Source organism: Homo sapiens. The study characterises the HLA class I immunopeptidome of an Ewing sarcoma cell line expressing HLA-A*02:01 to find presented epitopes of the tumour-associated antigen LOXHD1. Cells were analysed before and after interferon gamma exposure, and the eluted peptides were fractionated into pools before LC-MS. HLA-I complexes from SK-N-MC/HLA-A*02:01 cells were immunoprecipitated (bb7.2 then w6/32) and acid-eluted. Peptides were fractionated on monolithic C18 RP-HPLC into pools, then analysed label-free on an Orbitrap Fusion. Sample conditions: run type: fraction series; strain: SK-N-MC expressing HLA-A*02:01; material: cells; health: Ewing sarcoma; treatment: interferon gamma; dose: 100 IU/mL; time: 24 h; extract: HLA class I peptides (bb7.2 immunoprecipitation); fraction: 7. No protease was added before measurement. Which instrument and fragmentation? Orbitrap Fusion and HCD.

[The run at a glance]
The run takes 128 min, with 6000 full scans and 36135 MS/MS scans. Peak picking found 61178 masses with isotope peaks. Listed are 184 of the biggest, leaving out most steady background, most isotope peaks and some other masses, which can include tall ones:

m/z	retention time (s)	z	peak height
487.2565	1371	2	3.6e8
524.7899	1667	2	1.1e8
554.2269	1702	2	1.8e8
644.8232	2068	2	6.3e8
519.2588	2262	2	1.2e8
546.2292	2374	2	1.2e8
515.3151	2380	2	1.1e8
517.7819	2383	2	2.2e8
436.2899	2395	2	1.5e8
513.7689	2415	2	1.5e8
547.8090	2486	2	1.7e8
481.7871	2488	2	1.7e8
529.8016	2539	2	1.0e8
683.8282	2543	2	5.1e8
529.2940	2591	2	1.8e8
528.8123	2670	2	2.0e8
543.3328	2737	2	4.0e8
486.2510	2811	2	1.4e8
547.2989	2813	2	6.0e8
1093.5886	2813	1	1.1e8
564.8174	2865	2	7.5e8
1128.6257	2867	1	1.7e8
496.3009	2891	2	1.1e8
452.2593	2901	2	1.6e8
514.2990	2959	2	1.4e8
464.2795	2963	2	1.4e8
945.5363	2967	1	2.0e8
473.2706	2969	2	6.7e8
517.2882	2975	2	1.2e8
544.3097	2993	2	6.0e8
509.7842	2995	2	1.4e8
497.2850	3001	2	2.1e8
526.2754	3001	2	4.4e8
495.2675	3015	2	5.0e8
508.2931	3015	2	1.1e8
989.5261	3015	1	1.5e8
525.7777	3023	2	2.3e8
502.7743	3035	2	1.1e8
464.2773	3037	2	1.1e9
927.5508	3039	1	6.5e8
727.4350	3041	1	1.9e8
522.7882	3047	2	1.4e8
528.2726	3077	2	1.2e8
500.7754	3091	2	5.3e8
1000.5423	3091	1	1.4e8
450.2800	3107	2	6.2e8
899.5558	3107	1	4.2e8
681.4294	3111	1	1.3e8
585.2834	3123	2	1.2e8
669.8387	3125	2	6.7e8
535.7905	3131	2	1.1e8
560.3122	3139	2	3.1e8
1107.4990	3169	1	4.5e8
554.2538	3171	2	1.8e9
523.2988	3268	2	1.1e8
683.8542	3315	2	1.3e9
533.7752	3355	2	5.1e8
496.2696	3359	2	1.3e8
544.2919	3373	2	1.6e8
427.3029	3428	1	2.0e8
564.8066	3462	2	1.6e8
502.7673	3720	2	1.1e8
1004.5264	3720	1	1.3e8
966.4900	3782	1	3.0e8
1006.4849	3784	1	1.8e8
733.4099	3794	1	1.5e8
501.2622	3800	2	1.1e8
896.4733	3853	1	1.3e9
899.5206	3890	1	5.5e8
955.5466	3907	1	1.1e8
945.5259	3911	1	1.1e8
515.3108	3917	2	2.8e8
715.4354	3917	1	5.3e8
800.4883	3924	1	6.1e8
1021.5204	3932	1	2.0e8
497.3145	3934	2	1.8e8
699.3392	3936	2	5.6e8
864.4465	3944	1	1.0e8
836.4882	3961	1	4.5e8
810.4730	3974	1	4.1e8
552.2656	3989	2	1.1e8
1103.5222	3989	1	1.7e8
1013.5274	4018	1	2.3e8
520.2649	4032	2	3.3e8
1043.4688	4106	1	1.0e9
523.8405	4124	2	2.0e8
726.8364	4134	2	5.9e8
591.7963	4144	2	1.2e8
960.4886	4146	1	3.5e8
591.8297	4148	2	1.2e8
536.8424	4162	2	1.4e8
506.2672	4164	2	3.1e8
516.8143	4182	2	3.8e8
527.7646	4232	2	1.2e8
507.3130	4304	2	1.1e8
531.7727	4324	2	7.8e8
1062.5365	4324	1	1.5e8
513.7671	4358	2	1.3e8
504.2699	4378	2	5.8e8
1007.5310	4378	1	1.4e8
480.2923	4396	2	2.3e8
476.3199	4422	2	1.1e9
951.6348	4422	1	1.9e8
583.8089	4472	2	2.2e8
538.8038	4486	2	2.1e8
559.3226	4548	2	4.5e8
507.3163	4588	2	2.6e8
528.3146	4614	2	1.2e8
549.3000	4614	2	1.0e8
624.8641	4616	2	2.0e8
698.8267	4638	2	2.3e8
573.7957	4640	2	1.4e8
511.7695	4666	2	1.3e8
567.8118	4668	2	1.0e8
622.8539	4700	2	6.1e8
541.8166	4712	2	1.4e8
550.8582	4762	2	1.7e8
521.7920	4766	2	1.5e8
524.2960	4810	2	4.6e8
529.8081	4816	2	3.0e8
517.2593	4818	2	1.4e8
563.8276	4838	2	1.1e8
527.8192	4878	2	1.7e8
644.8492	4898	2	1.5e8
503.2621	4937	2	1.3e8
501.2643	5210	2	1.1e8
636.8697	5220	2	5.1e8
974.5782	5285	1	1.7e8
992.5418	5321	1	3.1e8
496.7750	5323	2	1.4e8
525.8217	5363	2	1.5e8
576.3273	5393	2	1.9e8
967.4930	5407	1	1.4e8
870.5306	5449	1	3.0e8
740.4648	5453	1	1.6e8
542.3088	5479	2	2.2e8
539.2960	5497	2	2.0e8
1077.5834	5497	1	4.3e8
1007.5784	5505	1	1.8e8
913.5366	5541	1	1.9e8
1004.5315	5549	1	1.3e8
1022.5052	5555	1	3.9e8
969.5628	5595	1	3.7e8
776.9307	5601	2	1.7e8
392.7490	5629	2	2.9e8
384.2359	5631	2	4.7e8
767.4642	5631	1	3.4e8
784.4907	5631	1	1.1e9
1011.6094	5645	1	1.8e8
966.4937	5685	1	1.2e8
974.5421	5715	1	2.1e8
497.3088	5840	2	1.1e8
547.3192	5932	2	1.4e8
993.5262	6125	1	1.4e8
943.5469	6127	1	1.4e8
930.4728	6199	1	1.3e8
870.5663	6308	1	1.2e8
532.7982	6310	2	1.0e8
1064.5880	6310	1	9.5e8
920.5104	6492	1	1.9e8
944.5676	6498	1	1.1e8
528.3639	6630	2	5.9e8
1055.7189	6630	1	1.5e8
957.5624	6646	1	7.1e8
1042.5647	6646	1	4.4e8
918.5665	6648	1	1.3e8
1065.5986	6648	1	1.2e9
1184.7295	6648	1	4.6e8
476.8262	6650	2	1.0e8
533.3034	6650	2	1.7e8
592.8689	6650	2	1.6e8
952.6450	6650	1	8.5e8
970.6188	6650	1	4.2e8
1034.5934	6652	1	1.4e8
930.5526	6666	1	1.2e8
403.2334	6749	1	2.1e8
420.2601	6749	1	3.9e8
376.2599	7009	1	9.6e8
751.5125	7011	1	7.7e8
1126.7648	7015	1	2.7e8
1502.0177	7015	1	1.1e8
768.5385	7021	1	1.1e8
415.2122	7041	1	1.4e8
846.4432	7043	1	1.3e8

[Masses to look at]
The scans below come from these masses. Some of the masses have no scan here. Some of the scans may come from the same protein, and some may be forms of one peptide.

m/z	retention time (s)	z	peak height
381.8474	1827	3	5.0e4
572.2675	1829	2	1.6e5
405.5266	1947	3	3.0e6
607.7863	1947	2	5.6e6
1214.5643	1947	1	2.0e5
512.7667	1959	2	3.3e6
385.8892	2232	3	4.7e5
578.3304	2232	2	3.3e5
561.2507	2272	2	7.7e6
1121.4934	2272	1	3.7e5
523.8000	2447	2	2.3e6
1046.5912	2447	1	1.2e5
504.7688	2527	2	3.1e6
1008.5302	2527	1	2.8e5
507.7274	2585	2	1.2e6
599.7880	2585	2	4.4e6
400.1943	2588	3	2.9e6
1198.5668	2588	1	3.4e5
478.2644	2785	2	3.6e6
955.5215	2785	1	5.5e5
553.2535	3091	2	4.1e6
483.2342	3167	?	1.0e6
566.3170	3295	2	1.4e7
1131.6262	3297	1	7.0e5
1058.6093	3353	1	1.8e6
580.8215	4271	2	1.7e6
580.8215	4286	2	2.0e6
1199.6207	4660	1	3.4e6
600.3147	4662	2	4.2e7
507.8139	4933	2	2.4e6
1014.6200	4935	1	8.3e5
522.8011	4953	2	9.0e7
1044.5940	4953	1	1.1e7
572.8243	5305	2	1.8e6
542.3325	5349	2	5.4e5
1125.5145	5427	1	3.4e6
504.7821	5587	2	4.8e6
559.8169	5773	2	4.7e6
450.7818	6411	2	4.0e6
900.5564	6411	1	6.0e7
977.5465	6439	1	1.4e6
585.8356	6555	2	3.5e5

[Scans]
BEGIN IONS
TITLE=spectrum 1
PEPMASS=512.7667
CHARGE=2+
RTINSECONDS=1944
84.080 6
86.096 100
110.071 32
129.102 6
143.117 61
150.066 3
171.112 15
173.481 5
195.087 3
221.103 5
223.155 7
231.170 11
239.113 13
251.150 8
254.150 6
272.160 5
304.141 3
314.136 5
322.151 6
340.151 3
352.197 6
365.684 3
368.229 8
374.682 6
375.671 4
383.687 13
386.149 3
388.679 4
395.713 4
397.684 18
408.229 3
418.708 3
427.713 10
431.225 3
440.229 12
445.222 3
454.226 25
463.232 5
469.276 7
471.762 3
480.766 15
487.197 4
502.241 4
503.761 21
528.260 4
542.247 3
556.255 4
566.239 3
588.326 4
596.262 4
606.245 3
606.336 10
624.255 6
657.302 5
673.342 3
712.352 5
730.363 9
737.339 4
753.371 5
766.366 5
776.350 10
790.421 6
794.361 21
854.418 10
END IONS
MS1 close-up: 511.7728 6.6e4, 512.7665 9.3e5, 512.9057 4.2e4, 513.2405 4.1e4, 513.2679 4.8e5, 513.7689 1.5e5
Leading candidate: GLTM[Oxidation]HTHIV (very strong)
Peak annotations: imm L/I (86.096), a2 (143.117), imm H (110.071), b8++ (454.226), b7 (794.361), precursor-H2O++ (503.761), b7++ (397.684), b2 (171.112), precursor-CH4SO++ (480.766), internal-HT (239.113), y2 (231.170), y7++ (427.713), y5 (606.336), b7-H2O (776.350), y7 (854.418), b7-CH4SO (730.363), internal-HI (251.150), y3 (368.229), internal-HI-CO (223.155), y4 (469.276), b3-H2O (254.150), y7-CH4SO (790.421), internal-THI (352.197), a7 (766.366), internal-HT-H2O (221.103), y6 (753.371), b6 (657.302), b3 (272.160), a5 (528.260), b7-H2O++ (388.679), internal-TM[Oxidation]HT (487.197), b5 (556.255), y5-H2O (588.326), y7-CH4SO++ (395.713), internal-TM[Oxidation]H (386.149), y7-H2O++ (418.708), b8-H2O++ (445.222)

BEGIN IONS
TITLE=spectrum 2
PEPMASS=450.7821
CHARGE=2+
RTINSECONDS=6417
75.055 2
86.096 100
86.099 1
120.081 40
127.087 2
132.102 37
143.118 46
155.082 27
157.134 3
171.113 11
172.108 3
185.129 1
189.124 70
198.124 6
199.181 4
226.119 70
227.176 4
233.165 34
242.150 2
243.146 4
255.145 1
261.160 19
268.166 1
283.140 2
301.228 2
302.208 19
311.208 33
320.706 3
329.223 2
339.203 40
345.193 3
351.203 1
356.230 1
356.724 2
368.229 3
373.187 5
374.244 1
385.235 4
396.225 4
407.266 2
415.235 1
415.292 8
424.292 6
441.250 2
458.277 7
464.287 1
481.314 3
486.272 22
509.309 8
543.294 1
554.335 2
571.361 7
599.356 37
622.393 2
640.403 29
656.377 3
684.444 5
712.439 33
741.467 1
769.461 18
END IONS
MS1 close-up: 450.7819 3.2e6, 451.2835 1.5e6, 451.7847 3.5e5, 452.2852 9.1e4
Leading candidate: FLPGAIIGI (very strong)
Peak annotations: imm L/I (86.096), internal-PGA (226.119), y2 (189.124), imm F (120.081), internal-LPGA (339.203), y1 (132.102), b6 (599.356), a2 (233.165), b7 (712.439), y7 (640.403), internal-PG (155.082), b5 (486.272), b2 (261.160), y3 (302.208), b8 (769.461), y2-H2O (171.113), internal-PGAIIG (509.309), y4 (415.292), a6 (571.361), a5 (458.277), a7 (684.444), internal-II (227.176), internal-II-CO (199.181), internal-AI-CO (157.134), internal-PG-CO (127.087), internal-GAI (242.150), a8 (741.467), internal-LPG (268.166), internal-AI (185.129), b4 (415.235)

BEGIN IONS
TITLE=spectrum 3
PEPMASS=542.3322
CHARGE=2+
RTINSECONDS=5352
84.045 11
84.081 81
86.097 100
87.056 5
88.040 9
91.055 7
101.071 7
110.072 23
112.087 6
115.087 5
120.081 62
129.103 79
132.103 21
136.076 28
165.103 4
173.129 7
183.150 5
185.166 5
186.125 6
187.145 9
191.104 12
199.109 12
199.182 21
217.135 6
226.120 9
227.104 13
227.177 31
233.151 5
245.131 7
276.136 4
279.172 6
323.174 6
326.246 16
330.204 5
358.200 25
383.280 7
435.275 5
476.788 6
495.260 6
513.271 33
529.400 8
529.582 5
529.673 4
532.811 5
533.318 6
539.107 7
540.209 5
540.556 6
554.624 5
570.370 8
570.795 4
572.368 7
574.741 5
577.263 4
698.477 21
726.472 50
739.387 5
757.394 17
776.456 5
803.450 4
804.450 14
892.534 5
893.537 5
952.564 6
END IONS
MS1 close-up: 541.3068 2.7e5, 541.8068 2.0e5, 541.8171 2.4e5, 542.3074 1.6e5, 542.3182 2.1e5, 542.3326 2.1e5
Leading candidate: ILRFPVPEL (moderate)
Peak annotations: imm L/I (86.097), imm F (120.081), b6 (726.472), b2 (227.177), y3 (358.200), y1 (132.103), a6 (698.477), a2 (199.182), imm E-H2O (84.045), b3 (383.280), b8++ (476.788), imm R-NH3 (112.087), b8 (952.564)

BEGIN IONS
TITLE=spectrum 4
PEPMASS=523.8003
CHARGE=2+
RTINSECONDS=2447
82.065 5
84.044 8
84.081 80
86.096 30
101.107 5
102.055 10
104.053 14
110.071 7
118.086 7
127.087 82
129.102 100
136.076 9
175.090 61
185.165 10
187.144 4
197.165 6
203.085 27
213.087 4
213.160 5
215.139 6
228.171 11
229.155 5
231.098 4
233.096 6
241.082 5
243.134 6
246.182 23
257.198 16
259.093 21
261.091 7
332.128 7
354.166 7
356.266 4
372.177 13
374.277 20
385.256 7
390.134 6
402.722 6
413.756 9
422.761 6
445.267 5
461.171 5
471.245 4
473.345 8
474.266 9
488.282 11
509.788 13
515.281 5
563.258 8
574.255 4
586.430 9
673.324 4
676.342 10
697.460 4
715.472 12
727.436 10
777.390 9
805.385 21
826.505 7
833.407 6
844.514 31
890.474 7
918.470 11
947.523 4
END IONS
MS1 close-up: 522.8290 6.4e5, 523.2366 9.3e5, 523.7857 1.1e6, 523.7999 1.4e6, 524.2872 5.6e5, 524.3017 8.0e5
Leading candidate: AMEELVKKV (very strong)
Peak annotations: imm K-NH3 (84.081), a2 (175.090), y7 (844.514), imm L/I (86.096), b2 (203.085), y2 (246.182), y3 (374.277), imm M (104.053), internal-EEL (372.177), y6 (715.472), y2-H2O (228.171), y8++ (488.282), imm E (102.055), y5 (586.430), y7-H2O++ (413.756), y4 (473.345), imm E-H2O (84.044), internal-EEL-H2O (354.166), y1 (118.086), b3 (332.128), y7-H2O (826.505), y7++ (422.761), internal-MEE (390.134), b4 (461.171), imm K (101.107), y2-NH3 (229.155), b5 (574.255), internal-EELV (471.245), b6 (673.324), y3-H2O (356.266), y6-H2O (697.460)

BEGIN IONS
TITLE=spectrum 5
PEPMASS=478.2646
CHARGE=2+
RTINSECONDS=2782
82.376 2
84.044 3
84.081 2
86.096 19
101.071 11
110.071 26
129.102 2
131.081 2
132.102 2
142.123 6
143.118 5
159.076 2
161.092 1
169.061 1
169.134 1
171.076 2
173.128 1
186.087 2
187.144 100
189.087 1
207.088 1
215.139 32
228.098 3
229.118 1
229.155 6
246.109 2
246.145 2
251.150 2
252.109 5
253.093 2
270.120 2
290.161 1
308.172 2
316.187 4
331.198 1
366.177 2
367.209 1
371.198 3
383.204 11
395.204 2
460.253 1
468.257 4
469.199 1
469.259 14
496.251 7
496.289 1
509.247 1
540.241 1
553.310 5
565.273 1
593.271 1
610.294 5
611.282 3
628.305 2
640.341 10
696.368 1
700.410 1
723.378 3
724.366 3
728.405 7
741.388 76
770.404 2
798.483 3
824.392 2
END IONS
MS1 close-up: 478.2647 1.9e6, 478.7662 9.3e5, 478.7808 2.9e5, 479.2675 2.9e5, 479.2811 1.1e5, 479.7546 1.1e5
Leading candidate: TITSGLHNI (very strong)
Peak annotations: a2 (187.144), y7 (741.388), b2 (215.139), imm H (110.071), imm L/I (86.096), precursor-H2O++ (469.259), y3 (383.204), y6 (640.341), y5 (553.310), internal-HN (252.109), b3 (316.187), y7-H2O (723.378), y7-NH3 (724.366), internal-TSG-H2O (228.098), y7++ (371.198), y1 (132.102), internal-TSG (246.109), internal-LH (251.150), internal-SGLH (395.204), y2 (246.145), internal-GLH (308.172), y3-NH3 (366.177), internal-TS-H2O (171.076), y2-NH3 (229.118), y4 (496.289), internal-TS (189.087), internal-TS-CO (161.092)

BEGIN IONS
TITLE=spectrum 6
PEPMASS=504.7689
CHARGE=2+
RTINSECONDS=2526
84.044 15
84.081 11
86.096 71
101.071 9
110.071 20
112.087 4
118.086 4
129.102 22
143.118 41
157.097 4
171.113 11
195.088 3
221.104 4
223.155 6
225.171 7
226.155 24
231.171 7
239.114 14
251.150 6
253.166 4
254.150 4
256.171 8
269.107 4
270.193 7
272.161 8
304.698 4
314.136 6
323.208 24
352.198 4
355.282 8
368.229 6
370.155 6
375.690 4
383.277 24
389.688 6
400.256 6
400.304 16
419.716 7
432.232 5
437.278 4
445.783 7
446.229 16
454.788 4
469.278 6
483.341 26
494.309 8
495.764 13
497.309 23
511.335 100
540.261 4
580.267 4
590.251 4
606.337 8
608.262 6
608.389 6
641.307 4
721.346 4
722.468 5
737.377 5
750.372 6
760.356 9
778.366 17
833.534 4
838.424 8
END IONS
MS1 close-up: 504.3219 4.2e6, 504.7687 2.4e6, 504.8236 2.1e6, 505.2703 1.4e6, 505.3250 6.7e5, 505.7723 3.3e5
Relative to scan 1, the neutral mass is about 16.00 Da lighter. Recurring here: that scan's b2, b3, y2, y3, y4 and y5. Moved by the same mass, divided by the ion's charge: that scan's b5 to 540.261, b6 to 641.307, b7 to 778.366, b7++ to 389.688, b8++ to 446.229.
Leading candidate: GLTMHTHIV (very strong)
Peak annotations: imm L/I (86.096), a2 (143.118), imm H (110.071), b7 (778.366), b8++ (446.229), precursor-H2O++ (495.764), b2 (171.113), b7-H2O (760.356), b3 (272.161), y7 (838.424), y5 (606.337), y2 (231.171), y7++ (419.716), b7++ (389.688), y3 (368.229), y4 (469.278), a7 (750.372), internal-TMH (370.155), y6 (737.377), b3-H2O (254.150), b5 (540.261), b6 (641.307), internal-THI (352.198), y1 (118.086)
Likely interfering peptide: RLLQPPKGV, charge 2, m/z 504.32; its peaks: b2 (270.193), b3 (383.277), y4 (400.256), y5 (497.309), b4 (511.335), b5 (608.389), b7 (833.534)

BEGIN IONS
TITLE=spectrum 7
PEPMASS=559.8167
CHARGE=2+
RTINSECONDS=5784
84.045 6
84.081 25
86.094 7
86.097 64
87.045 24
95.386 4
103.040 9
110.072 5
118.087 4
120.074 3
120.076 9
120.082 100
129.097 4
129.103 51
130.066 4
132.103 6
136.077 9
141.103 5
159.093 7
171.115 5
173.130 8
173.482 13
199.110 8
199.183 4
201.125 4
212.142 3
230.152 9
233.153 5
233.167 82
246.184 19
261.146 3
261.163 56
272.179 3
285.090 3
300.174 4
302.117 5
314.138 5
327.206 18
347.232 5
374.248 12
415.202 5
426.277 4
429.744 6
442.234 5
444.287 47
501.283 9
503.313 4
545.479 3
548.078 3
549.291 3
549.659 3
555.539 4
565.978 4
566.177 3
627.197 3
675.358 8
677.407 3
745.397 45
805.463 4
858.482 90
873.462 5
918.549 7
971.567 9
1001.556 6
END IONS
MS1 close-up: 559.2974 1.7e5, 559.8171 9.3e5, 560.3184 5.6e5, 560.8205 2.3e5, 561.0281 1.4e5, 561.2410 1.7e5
Leading candidate: FLLWDPTKV (very strong)
Peak annotations: imm F (120.082), y7 (858.482), a2 (233.167), imm L/I (86.097), b2 (261.163), y4 (444.287), y6 (745.397), imm K-NH3 (84.081), y2 (246.184), internal-PTK (327.206), b3 (374.248), y8 (971.567), internal-TK (230.152), b8++ (501.283), internal-PT (199.110), b5 (675.358), imm W (159.093), b8 (1001.556), y7++ (429.744), y3 (347.232), internal-LWD (415.202), b7 (873.462), internal-DPTK (442.234), internal-PT-CO (171.115), internal-DPT (314.138), internal-WD (302.117), y4-H2O (426.277), y1 (118.087), internal-LW (300.174), internal-LW-CO (272.179), internal-TK-H2O (212.142)

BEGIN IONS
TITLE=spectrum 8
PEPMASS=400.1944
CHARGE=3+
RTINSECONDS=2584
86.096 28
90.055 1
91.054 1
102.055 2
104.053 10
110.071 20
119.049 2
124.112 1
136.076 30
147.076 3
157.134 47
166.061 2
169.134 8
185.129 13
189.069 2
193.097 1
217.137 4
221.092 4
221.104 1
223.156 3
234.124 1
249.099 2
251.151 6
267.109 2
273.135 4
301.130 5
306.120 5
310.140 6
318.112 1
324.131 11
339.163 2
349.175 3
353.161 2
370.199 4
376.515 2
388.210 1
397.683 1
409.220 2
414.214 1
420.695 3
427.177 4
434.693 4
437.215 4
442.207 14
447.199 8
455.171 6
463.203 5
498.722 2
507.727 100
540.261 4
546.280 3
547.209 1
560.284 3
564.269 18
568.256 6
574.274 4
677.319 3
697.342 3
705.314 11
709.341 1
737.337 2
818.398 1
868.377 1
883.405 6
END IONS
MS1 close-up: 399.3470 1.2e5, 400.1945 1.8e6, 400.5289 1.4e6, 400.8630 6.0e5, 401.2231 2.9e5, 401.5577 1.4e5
Leading candidate: ALMGEHIHYGA (very strong)
Peak annotations: y9++ (507.727), a2 (157.134), imm Y (136.076), imm L/I (86.096), imm H (110.071), y10++ (564.269), y8++ (442.207), b2 (185.129), internal-GEH (324.131), imm M (104.053), y4 (447.199), y3 (310.140), y8 (883.405), internal-MGEH (455.171), internal-HI (251.151), internal-HY (301.130), internal-GEH-H2O (306.120), internal-YG (221.092), internal-HY-CO (273.135), internal-GEHI (437.215), y2 (147.076), y6 (697.342), internal-HI-CO (223.156), y5 (560.284), y6++ (349.175), internal-EH (267.109), internal-MG (189.069), y10+++ (376.515), y9-H2O++ (498.722), internal-EH-H2O (249.099), imm E (102.055), y1 (90.055), internal-YG-CO (193.097), internal-HIH (388.210), internal-IHY (414.214), internal-MGE (318.112)

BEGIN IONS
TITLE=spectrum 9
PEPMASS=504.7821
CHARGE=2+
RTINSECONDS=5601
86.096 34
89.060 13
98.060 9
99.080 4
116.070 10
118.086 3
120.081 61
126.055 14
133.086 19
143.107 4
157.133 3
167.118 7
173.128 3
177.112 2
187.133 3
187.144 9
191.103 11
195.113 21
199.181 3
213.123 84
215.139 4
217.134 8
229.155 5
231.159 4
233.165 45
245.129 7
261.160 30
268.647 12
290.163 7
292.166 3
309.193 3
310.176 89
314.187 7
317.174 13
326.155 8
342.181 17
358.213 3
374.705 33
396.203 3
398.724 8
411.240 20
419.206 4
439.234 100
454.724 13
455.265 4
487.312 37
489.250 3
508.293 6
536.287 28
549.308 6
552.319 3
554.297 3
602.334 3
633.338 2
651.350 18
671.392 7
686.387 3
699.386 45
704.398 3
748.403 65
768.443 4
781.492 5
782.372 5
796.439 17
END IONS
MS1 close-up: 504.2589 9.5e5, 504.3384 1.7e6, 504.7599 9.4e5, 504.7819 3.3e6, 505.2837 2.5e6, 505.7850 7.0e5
Leading candidate: FLPPPFPPP (very strong)
Peak annotations: y4-H2O (439.234), y3 (310.176), y2 (213.123), y7 (748.403), imm F (120.081), a2 (233.165), b6 (699.386), imm L/I (86.096), b2 (261.160), internal-PPPFP (536.287), y2-H2O (195.113), y6 (651.350), b7 (796.439), internal-PPF (342.181), y1 (116.070), y1-H2O (98.060), internal-PF-CO (217.134), internal-PF (245.129), a6 (671.392), b4 (455.265), a7 (768.443), b3 (358.213), b5 (552.319), y5 (554.297), y3-H2O (292.166), internal-PPPFPP (633.338)

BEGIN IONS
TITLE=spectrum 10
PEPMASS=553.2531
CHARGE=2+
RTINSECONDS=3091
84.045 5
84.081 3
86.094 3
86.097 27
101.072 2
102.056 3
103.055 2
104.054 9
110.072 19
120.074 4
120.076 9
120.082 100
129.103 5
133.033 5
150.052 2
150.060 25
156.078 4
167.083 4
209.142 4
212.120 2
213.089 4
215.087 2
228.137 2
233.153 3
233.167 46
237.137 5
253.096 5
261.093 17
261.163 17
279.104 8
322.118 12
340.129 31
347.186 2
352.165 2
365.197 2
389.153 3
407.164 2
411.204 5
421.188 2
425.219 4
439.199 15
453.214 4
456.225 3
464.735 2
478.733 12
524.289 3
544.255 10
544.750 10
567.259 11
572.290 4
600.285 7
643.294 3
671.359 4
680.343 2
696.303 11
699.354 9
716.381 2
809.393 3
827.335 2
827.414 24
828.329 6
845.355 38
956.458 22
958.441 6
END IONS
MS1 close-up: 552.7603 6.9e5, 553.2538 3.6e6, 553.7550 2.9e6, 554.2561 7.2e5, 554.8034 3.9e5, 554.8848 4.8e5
Leading candidate: FLSDHVQEM (very strong)
Peak annotations: imm F (120.082), a2 (233.167), y7 (845.355), internal-SDH (340.129), imm L/I (86.097), y1 (150.060), b7 (827.414), b8 (956.458), imm H (110.072), y2-H2O (261.093), b2 (261.163), internal-SDHV (439.199), internal-SDH-H2O (322.118), b8++ (478.733), precursor-H2O++ (544.255), precursor-NH3++ (544.750), imm M (104.054), b6 (699.354), y2 (279.104), b5 (600.285), y8 (958.441), y7-NH3 (828.329), internal-HV (237.137), internal-DH (253.096), imm E-H2O (84.045), internal-LSDH (453.214), internal-HV-CO (209.142), a6 (671.359), a5 (572.290), imm E (102.056), y3-H2O (389.153), y5 (643.294), imm Q (101.072), y3 (407.164), internal-DHV (352.165), internal-VQ (228.137), internal-HVQ (365.197)

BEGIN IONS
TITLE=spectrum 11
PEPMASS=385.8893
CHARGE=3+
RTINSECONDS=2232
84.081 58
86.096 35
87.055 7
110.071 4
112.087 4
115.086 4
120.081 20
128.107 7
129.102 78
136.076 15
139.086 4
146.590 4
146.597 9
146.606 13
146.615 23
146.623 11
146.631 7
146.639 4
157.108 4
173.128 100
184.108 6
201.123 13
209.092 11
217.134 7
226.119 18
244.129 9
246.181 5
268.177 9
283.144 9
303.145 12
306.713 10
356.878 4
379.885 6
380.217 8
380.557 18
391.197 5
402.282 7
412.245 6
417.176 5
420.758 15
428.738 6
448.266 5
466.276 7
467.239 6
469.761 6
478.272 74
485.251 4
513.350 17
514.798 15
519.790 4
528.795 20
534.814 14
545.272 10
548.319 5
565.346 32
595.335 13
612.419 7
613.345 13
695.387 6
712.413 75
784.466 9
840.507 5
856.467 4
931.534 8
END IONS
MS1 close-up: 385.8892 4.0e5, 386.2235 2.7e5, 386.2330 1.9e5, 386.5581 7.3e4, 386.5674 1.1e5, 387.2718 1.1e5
Leading candidate: SLDKFYRKV (very strong)
Peak annotations: a2 (173.128), y5 (712.413), y7++ (478.272), imm K-NH3 (84.081), imm L/I (86.096), y4 (565.346), imm F (120.081), y6++ (420.758), imm Y (136.076), y8++ (534.814), b2 (201.123), internal-KFYR (595.335), internal-DK (244.129), precursor-NH3+++ (380.217), y3 (402.282), y5-NH3 (695.387), internal-FYR (467.239), y6-NH3++ (412.245), precursor-H2O+++ (379.885), y7-NH3++ (469.761), y6 (840.507), y2 (246.181), internal-YRK (448.266), y4-NH3 (548.319), internal-DKF (391.197), y8+++ (356.878), imm R-NH3 (112.087), b8++ (519.790)

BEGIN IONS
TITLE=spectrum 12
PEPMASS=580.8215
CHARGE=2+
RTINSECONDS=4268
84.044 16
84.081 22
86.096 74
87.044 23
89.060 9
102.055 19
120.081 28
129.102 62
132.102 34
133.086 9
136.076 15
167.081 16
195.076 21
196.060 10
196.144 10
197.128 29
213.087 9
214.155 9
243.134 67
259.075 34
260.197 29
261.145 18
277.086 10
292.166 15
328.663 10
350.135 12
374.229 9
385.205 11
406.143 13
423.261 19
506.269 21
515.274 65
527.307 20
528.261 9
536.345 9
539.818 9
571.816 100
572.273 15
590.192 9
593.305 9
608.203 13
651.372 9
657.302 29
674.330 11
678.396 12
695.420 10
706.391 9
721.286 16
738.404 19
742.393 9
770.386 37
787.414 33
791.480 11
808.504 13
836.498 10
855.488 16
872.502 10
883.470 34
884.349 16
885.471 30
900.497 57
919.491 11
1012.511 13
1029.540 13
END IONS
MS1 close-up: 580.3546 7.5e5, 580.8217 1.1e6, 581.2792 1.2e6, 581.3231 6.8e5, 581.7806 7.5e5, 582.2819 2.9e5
Leading candidate: QLM[Oxidation]RELLEL (very strong)
Peak annotations: precursor-H2O++ (571.816), imm L/I (86.096), y2-H2O (243.134), b8++ (515.274), b7 (900.497), b6-NH3 (770.386), b7-NH3 (883.470), y1 (132.102), b6 (787.414), b5-NH3 (657.302), b8-H2O++ (506.269), imm E (102.055), y2 (261.145), imm E-H2O (84.044), y7-CH4SO (855.488), b8 (1029.540), b8-NH3 (1012.511), y7 (919.491), b5 (674.330), b6-H2O++ (385.205), b7-CH4SO (836.498), a7 (872.502), b5-H2O++ (328.663), a2 (214.155), y3 (374.229), b4-NH3 (528.261)
Likely interfering peptide: EM[Oxidation]FSDIYKI, charge 2, m/z 581.28; its peaks: y2 (260.197), b2 (277.086), y3 (423.261), y4 (536.345), y5 (651.372), y6 (738.404), y7 (885.471)

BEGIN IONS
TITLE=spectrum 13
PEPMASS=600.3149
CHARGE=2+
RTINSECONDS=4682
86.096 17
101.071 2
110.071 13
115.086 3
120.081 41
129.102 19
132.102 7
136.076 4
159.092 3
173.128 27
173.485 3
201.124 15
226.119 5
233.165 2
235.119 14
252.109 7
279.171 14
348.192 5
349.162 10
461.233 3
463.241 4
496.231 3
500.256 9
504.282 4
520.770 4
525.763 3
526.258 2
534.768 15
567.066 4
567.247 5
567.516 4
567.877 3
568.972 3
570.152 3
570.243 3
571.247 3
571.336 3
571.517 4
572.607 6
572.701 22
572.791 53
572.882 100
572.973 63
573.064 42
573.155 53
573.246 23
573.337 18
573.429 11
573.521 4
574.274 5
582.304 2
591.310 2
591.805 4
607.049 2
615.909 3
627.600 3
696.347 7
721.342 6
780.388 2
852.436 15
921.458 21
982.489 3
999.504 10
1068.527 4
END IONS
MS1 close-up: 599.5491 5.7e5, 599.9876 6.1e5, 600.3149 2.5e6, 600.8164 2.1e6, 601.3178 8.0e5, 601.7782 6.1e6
Leading candidate: SLFPHNPQFI (very strong)
Peak annotations: imm F (120.081), a2 (173.128), b8 (921.458), imm L/I (86.096), b2 (201.124), b9++ (534.768), y7 (852.436), y2 (279.171), imm H (110.071), y8 (999.504), internal-PHN (349.162), y8++ (500.256), b6 (696.347), y1 (132.102), internal-PHNPQF (721.342), b3 (348.192), internal-PHNPQ (574.274), y4 (504.282), b9 (1068.527), precursor-NH3++ (591.805), b9-H2O++ (525.763), b8++ (461.233), internal-FPHN (496.231), b9-NH3++ (526.258), precursor-H2O++ (591.310), b5 (582.304), imm Q (101.071)

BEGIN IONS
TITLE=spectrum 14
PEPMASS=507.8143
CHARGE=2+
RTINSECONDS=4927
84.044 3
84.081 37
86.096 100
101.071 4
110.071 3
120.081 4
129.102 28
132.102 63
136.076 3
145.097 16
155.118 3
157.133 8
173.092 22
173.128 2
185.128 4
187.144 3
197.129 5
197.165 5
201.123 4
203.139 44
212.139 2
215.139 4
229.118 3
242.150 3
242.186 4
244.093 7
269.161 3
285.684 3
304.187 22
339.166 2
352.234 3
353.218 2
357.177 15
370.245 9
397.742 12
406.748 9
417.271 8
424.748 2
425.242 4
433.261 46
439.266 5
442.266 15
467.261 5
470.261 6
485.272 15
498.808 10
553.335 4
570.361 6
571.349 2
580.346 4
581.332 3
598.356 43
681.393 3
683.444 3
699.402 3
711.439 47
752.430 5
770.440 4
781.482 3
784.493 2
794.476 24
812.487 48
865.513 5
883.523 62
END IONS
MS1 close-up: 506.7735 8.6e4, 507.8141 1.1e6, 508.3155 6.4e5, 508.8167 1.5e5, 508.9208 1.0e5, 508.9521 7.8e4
Leading candidate: KLQDIITAL (very strong)
Peak annotations: imm L/I (86.096), y1 (132.102), b8 (883.523), b7 (812.487), b6 (711.439), b8-H2O++ (433.261), y2 (203.139), b5 (598.356), imm K-NH3 (84.081), b7-H2O (794.476), y3 (304.187), internal-TA (173.092), internal-TA-CO (145.097), b8++ (442.266), b4 (485.272), internal-LQD (357.177), b7-H2O++ (397.742), precursor-H2O++ (498.808), b7++ (406.748), b3 (370.245), y4 (417.271), internal-QD (244.093), a5 (570.361), internal-LQDI (470.261), internal-IT-H2O (197.129), b4-H2O (467.261), b8-H2O (865.513), b5-H2O (580.346), internal-IT (215.139), y2-H2O (185.128), b2 (242.186), imm Q (101.071), internal-DI-CO (201.123), internal-DI (229.118), a6 (683.444), b3-H2O (352.234), internal-LQ (242.150), imm Q-NH3 (84.044), b5-NH3 (581.332), internal-IT-CO (187.144), b3-NH3 (353.218), a7 (784.493)

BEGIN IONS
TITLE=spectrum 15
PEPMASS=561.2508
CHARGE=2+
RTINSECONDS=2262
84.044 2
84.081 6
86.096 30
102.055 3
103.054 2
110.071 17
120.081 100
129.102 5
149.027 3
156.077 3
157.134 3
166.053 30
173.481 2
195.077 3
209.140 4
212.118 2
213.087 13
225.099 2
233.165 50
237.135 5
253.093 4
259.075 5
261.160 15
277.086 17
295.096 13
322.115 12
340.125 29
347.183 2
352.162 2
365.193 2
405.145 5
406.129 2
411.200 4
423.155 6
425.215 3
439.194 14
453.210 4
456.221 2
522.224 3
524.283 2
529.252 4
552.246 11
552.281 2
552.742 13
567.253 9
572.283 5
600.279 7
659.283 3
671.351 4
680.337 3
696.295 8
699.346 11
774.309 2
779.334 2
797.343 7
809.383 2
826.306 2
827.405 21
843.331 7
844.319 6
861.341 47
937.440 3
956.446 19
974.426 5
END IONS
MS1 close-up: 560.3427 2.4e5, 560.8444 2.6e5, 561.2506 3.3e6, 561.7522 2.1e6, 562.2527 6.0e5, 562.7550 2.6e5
Relative to scan 10, the neutral mass is about 16.00 Da heavier. The peaks in common include that scan's b2, b5, b6, b7 and b8. Shifted by that mass: that scan's y1 to 166.053, y2 to 295.096, y3 to 423.155, y5 to 659.283, y7 to 861.341.
Leading candidate: FLSDHVQEM[Oxidation] (very strong)
Peak annotations: imm F (120.081), a2 (233.165), y7 (861.341), imm L/I (86.096), y1 (166.053), internal-SDH (340.125), b7 (827.405), b8 (956.446), imm H (110.071), y2-H2O (277.086), b2 (261.160), internal-SDHV (439.194), y2 (295.096), precursor-NH3++ (552.742), internal-SDH-H2O (322.115), precursor-H2O++ (552.246), b6 (699.346), b5 (600.279), y7-CH4SO (797.343), y7-H2O (843.331), y7-NH3 (844.319), y3 (423.155), y3-H2O (405.145), y8 (974.426), internal-HV (237.135), a5 (572.283), precursor-CH4SO++ (529.252), internal-DH (253.093), a6 (671.351), internal-LSDH (453.210), internal-HV-CO (209.140), imm E (102.055), y5 (659.283), y4 (522.224), imm E-H2O (84.044), y6 (774.309), y3-NH3 (406.129), internal-DHV (352.162), internal-DH-CO (225.099), internal-HVQ (365.193)

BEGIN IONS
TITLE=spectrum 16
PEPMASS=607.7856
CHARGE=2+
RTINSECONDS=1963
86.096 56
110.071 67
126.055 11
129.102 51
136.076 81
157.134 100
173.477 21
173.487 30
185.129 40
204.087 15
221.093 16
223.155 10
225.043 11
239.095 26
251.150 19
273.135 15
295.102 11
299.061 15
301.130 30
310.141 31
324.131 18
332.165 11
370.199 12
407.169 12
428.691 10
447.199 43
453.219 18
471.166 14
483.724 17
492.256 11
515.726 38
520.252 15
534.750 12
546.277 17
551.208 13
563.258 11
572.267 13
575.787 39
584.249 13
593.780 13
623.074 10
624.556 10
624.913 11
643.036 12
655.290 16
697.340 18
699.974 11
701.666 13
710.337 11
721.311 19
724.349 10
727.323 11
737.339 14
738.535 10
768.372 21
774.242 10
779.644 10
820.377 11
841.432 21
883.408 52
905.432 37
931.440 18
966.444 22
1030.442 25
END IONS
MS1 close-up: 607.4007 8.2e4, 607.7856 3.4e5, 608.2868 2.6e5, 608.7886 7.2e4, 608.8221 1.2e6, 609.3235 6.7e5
Against scan 8, this peptide measures about 16.00 Da heavier. Recurring here: that scan's b2, y3, y4, y6 and y8. Shifted by that mass, divided by the ion's charge: that scan's y9++ to 515.726, y10++ to 572.267.
Leading candidate: ALM[Oxidation]GEHIHYGA (very strong)
Peak annotations: a2 (157.134), imm Y (136.076), imm H (110.071), imm L/I (86.096), y8 (883.408), y4 (447.199), b2 (185.129), precursor-CH4SO++ (575.787), y9++ (515.726), b8 (905.432), y3 (310.141), internal-HY (301.130), y9 (1030.442), y9-CH4SO (966.444), b8-CH4SO (841.432), b7 (768.372), internal-HI (251.150), y6 (697.340), b8++ (453.219), internal-GEH (324.131), y9-CH4SO++ (483.724), b6 (655.290), internal-YG (221.093), internal-HY-CO (273.135), internal-M[Oxidation]GEH (471.166), y10++ (572.267), b9++ (534.750), b10++ (563.258), b3 (332.165), internal-HI-CO (223.155)

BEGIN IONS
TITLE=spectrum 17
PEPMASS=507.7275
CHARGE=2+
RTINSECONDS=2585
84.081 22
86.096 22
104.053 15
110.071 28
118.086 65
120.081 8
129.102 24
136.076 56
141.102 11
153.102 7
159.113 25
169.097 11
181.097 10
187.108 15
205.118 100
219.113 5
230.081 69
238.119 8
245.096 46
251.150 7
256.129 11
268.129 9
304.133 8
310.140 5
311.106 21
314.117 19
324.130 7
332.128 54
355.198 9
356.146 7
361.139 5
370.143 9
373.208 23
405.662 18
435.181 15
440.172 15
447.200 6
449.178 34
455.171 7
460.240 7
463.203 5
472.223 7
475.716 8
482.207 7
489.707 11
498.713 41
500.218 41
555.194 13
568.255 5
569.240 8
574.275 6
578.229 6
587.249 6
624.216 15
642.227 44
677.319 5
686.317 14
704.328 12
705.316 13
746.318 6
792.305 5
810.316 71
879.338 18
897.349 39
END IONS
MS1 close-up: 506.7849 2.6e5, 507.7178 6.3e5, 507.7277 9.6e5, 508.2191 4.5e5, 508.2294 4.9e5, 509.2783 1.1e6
Compared with scan 16, the neutral mass is about 200.12 Da lighter. The peaks in common include that scan's y3 and y4. Moved by the same mass, divided by the ion's charge: that scan's b6 to 455.171 (b4 here), b7 to 568.255 (b5 here), b8 to 705.316 (b6 here), b10++ to 463.203 (b8++ here).
Leading candidate: MGEHIHYGA (strong)
Peak annotations: imm Y (136.076), imm H (110.071), imm L/I (86.096), imm M (104.053), b6 (705.316), b4 (455.171), y4 (447.200), b5 (568.255), y3 (310.140), b8++ (463.203), a6 (677.319)

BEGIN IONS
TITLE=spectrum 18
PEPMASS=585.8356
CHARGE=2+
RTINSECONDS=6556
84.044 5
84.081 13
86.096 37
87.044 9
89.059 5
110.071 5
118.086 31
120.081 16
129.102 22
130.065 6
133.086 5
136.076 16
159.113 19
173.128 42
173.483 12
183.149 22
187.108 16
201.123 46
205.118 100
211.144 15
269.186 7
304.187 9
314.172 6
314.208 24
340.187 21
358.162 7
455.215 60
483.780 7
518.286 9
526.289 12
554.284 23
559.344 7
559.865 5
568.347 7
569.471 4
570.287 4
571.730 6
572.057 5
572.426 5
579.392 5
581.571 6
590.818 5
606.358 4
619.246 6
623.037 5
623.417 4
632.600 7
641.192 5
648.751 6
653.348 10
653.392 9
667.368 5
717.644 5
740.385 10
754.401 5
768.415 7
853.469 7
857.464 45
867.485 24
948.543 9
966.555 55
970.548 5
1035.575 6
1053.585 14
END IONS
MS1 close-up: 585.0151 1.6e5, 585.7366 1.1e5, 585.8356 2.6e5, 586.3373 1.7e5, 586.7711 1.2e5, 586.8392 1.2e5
Leading candidate: SLLPLEDVVSV (very strong)
Peak annotations: y2 (205.118), internal-PLED (455.215), b9 (966.555), b2 (201.123), y8 (857.464), a2 (173.128), imm L/I (86.096), y1 (118.086), b3 (314.208), b8 (867.485), internal-PLEDV (554.284), internal-LP-CO (183.149), internal-PLE (340.187), y2-H2O (187.108), internal-LP (211.144), b10 (1053.585), internal-PLEDVV (653.348), b9-H2O (948.543), b6 (653.392), y3 (304.187), y5 (518.286), internal-LED (358.162), b7 (768.415), b10-H2O (1035.575), internal-DVV (314.172), y9 (970.548), imm E-H2O (84.044)

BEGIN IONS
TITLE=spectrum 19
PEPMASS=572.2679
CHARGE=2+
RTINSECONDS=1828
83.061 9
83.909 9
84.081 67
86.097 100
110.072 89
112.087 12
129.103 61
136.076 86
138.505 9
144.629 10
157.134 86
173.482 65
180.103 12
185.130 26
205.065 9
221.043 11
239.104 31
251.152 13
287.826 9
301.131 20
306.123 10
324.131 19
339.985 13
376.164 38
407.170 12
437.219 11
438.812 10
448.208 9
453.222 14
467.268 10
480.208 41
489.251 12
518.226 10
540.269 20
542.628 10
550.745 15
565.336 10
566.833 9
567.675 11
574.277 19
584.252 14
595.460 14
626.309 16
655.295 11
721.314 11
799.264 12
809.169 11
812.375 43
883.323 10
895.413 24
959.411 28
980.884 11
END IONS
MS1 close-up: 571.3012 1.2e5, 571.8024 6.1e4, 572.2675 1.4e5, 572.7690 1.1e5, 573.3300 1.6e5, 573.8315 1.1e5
Against scan 16, this peptide measures about 71.04 Da lighter. Recurring here: scan 16's b2, b6 and b8++. Moved by the same mass: that scan's y3 to 239.104 (y2 here), y4 to 376.164 (y3 here), y6 to 626.309 (y5 here), y8 to 812.375 (y7 here), y9 to 959.411 (y8 here).
Leading candidate: ALM[Oxidation]GEHIHYG (very strong)
Peak annotations: imm L/I (86.097), imm H (110.072), imm Y (136.076), a2 (157.134), y7 (812.375), y8++ (480.208), y3 (376.164), y2 (239.104), y8 (959.411), b2 (185.130), y8-CH4SO (895.413), internal-HY (301.131), precursor-CH4SO++ (540.269), internal-GEH (324.131), y5 (626.309), b8++ (453.222), internal-HI (251.152), y4 (489.251), internal-GEHI (437.219), b6 (655.295), internal-GEH-H2O (306.123), y8-CH4SO++ (448.208), internal-M[Oxidation]G (205.065)

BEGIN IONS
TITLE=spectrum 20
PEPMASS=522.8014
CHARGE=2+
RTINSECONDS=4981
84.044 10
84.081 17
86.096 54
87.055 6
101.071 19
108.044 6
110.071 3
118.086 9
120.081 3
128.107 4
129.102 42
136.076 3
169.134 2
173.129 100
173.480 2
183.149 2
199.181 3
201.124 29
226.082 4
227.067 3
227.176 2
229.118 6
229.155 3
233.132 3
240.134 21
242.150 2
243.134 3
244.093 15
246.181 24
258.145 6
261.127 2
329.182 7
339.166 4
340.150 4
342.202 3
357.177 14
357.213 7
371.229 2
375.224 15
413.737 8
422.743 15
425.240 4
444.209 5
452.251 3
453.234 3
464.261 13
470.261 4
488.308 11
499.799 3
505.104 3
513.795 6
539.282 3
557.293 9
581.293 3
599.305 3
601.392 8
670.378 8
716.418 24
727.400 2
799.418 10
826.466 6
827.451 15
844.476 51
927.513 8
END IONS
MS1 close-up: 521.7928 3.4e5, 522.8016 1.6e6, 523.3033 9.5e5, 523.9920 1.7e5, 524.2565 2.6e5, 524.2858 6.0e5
Leading candidate: SLQDLIEKV (strong); else SIQDLIKEV (very weak)
Peak annotations, assuming the first: a2 (173.129), imm L/I (86.096), y7 (844.476), b2 (201.124), y6 (716.418), y2 (246.181), internal-EK-H2O (240.134), imm Q (101.071), imm K-NH3 (84.081), y3 (375.224), internal-QD (244.093), y7-NH3 (827.451), y7++ (422.743), internal-LQD (357.177), b8++ (464.261), y4 (488.308), b7 (799.418), imm E-H2O (84.044), b5 (557.293), y1 (118.086), y7-H2O++ (413.737), y5 (601.392), b6 (670.378), b8 (927.513), b3 (329.182), y3-H2O (357.213), internal-EK (258.145), y7-H2O (826.466), internal-DL (229.118), precursor-H2O++ (513.795), b4 (444.209), internal-LQDL (470.261), y2-NH3 (229.155), internal-IE (243.134), internal-DLI (342.202), internal-LI-CO (199.181), b5-H2O (539.282), internal-IEK (371.229), internal-LQ (242.150), internal-LI (227.176)

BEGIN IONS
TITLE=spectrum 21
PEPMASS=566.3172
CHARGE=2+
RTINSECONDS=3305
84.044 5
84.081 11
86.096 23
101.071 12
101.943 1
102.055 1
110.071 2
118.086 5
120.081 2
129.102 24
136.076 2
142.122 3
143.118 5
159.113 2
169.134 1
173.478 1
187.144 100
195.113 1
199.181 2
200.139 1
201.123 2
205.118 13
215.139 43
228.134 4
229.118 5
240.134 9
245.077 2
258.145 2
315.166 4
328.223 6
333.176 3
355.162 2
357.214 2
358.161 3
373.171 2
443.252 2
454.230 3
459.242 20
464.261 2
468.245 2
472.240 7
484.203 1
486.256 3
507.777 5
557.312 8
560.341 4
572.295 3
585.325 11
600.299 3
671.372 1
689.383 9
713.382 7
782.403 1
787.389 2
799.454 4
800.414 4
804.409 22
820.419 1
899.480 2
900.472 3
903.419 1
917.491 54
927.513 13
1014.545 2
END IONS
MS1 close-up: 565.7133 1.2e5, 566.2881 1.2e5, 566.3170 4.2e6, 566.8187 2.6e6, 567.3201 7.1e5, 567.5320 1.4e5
Leading candidate: TLLDEKVQSV (very strong)
Peak annotations: a2 (187.144), y8 (917.491), b2 (215.139), imm L/I (86.096), y7 (804.409), y2 (205.118), b8 (927.513), imm Q (101.071), imm K-NH3 (84.081), y6 (689.383), internal-EK-H2O (240.134), precursor-H2O++ (557.312), internal-DEKV (472.240), b3 (328.223), internal-LD (229.118), b9++ (507.777), y1 (118.086), imm E-H2O (84.044), internal-VQ (228.134), b7 (799.454), y3-H2O (315.166), y5 (560.341), internal-LDE (358.161), b5 (572.295), internal-LDEK (486.256), y8-NH3 (900.472), y3 (333.176), internal-DEK (373.171), b4 (443.252), internal-EK (258.145), internal-EKV (357.214), y8-H2O (899.480), y7-NH3 (787.389), b8++ (464.261), internal-LD-CO (201.123), b9 (1014.545), internal-DEK-H2O (355.162), internal-DE (245.077), y6-H2O (671.372), internal-VQ-CO (200.139), imm E (102.055)

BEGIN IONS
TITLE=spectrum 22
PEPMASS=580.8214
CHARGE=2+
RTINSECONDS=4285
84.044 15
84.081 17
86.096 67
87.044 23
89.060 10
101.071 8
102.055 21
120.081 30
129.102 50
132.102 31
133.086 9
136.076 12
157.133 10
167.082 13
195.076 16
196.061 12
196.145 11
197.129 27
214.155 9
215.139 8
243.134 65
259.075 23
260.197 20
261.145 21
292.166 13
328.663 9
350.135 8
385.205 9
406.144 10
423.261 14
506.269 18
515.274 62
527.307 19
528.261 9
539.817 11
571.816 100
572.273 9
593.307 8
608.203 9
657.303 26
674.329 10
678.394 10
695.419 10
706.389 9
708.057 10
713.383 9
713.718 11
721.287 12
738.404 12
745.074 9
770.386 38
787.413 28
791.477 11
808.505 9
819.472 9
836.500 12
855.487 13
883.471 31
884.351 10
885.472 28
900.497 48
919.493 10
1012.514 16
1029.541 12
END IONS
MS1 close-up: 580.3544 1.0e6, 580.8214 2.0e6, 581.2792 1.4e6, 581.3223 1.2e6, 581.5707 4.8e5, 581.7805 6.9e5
The same precursor as scan 12 and at about the same time. Shared peaks include scan 12's b5, b6, b7, b8, b8++, y1, y2 and y7.
Leading candidate: QLM[Oxidation]RELLEL (very strong)
Peak annotations: precursor-H2O++ (571.816), imm L/I (86.096), y2-H2O (243.134), b8++ (515.274), b7 (900.497), b6-NH3 (770.386), b7-NH3 (883.471), y1 (132.102), b6 (787.413), b5-NH3 (657.303), y2 (261.145), imm E (102.055), b8-H2O++ (506.269), b8-NH3 (1012.514), imm E-H2O (84.044), b7-CH4SO (836.500), b8 (1029.541), b5 (674.329), y7 (919.493), b6-H2O++ (385.205), b5-H2O++ (328.663), b4-NH3 (528.261), a2 (214.155), a1 (101.071)

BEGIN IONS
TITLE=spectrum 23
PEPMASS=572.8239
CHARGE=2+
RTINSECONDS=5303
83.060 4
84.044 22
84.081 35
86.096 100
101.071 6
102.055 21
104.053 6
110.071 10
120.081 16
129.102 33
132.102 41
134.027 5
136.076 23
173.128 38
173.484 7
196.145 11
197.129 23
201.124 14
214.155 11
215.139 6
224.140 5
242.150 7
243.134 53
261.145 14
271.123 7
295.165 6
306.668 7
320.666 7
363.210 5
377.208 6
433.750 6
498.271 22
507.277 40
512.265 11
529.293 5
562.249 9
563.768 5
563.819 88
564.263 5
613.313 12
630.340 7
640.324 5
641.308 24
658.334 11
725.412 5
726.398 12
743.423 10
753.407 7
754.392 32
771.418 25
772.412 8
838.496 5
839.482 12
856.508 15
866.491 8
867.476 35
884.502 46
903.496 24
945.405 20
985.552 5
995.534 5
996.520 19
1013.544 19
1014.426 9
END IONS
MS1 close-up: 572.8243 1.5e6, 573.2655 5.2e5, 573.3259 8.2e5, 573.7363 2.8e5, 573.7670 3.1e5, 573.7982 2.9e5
Compared with scan 22, the neutral mass is about 16.00 Da lighter. The peaks in common include that scan's y1 and y2. Moved by the same mass, divided by the ion's charge: that scan's b5 to 658.334, b6 to 771.418, b7 to 884.502, b8 to 1013.544, b8++ to 507.277.
Leading candidate: QLMRELLEL (very strong)
Peak annotations: imm L/I (86.096), precursor-H2O++ (563.819), y2-H2O (243.134), b7 (884.502), y1 (132.102), b8++ (507.277), b7-NH3 (867.476), b6-NH3 (754.392), b6 (771.418), b5-NH3 (641.308), y7 (903.496), b8-H2O++ (498.271), imm E-H2O (84.044), imm E (102.055), b8-NH3 (996.520), b8 (1013.544), a7 (856.508), y2 (261.145), b4-NH3 (512.265), a2 (214.155), b5 (658.334), a6 (743.423), b7-H2O (866.491), b5-H2O++ (320.666), a5 (630.340), b6-H2O (753.407), b2 (242.150), b6-H2O++ (377.208), imm M (104.053), b7-H2O++ (433.750), a1 (101.071), a8 (985.552), b4 (529.293), b2-H2O (224.140), b5-H2O (640.324), b8-H2O (995.534)

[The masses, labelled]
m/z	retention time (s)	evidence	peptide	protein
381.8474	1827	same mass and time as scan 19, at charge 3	ALM[Oxidation]GEHIHYG	CITED2
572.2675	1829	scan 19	ALM[Oxidation]GEHIHYG	CITED2
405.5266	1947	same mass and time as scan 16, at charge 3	ALM[Oxidation]GEHIHYGA	CITED2
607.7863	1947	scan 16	ALM[Oxidation]GEHIHYGA	CITED2
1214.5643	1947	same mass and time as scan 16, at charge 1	ALM[Oxidation]GEHIHYGA	CITED2
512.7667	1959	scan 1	GLTM[Oxidation]HTHIV	SEC31A
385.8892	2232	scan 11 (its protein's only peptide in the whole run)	SLDKFYRKV	MAP2K3 (rests on one peptide)
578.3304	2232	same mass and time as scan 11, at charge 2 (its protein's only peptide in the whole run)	SLDKFYRKV	MAP2K3 (rests on one peptide)
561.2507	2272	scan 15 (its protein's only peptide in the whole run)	FLSDHVQEM[Oxidation]	TMEM268 (rests on one peptide)
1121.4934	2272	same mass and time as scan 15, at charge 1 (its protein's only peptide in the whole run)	FLSDHVQEM[Oxidation]	TMEM268 (rests on one peptide)
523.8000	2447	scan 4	AMEELVKKV	TSHZ3
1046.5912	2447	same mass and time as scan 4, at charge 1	AMEELVKKV	TSHZ3
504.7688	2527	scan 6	GLTMHTHIV	SEC31A
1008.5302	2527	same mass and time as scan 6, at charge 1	GLTMHTHIV	SEC31A
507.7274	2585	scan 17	MGEHIHYGA	CITED2
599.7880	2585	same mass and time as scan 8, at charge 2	ALMGEHIHYGA	CITED2
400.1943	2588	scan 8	ALMGEHIHYGA	CITED2
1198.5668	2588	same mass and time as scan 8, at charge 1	ALMGEHIHYGA	CITED2
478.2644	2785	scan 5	TITSGLHNI	SEC31A
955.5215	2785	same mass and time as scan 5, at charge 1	TITSGLHNI	SEC31A
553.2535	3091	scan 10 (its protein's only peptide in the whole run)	FLSDHVQEM	TMEM268 (rests on one peptide)
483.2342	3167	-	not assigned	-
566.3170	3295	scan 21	TLLDEKVQSV	TSHZ3
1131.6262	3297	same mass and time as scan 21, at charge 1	TLLDEKVQSV	TSHZ3
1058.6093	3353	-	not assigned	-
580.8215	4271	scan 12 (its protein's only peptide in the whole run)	QLM[Oxidation]RELLEL	MMS19 (rests on one peptide)
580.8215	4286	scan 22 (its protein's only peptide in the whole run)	QLM[Oxidation]RELLEL	MMS19 (rests on one peptide)
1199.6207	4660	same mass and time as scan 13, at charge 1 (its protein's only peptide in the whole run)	SLFPHNPQFI	RPF1 (rests on one peptide)
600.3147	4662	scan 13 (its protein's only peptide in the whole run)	SLFPHNPQFI	RPF1 (rests on one peptide)
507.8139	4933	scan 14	KLQDIITAL	ITPR3
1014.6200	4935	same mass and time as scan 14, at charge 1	KLQDIITAL	ITPR3
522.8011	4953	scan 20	SLQDLIEKV	SEC31A
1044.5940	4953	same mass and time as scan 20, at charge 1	SLQDLIEKV	SEC31A
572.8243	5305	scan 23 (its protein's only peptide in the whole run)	QLMRELLEL	MMS19 (rests on one peptide)
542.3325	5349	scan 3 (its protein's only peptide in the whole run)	ILRFPVPEL (uncertain)	PELO, if the peptide is right (rests on one peptide)
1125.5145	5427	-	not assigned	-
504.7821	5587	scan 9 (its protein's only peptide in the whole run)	FLPPPFPPP	EWSR1 (rests on one peptide)
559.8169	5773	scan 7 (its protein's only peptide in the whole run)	FLLWDPTKV	BLVRB (rests on one peptide)
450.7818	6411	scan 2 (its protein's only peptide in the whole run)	FLPGAIIGI	XXYLT1 (rests on one peptide)
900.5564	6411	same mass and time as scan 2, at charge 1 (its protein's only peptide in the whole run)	FLPGAIIGI	XXYLT1 (rests on one peptide)
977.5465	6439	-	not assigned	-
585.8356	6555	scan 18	SLLPLEDVVSV	ITPR3

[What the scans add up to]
- Scans 1, 5, 6 and 20: 3 peptides of Protein transport protein Sec31A (SEC31A, O94979). These scans cover residues 716-724, 1165-1173 and 1185-1193 of its 1220 residues.
- Scans 4 and 21: 2 peptides of Teashirt homolog 3 (TSHZ3, Q63HK5). These scans cover residues 436-445 and 609-617 of its 1081 residues.
- Scans 8, 16, 17 and 19: 3 peptides of Cbp/p300-interacting transactivator 2 (CITED2, Q99967). These scans cover residues 50-60 of its 270 residues.
- Scans 14 and 18: 2 peptides of Inositol 1,4,5-trisphosphate-gated calcium channel ITPR3 (ITPR3, Q14573). These scans cover residues 1389-1399 and 1594-1602 of its 2671 residues.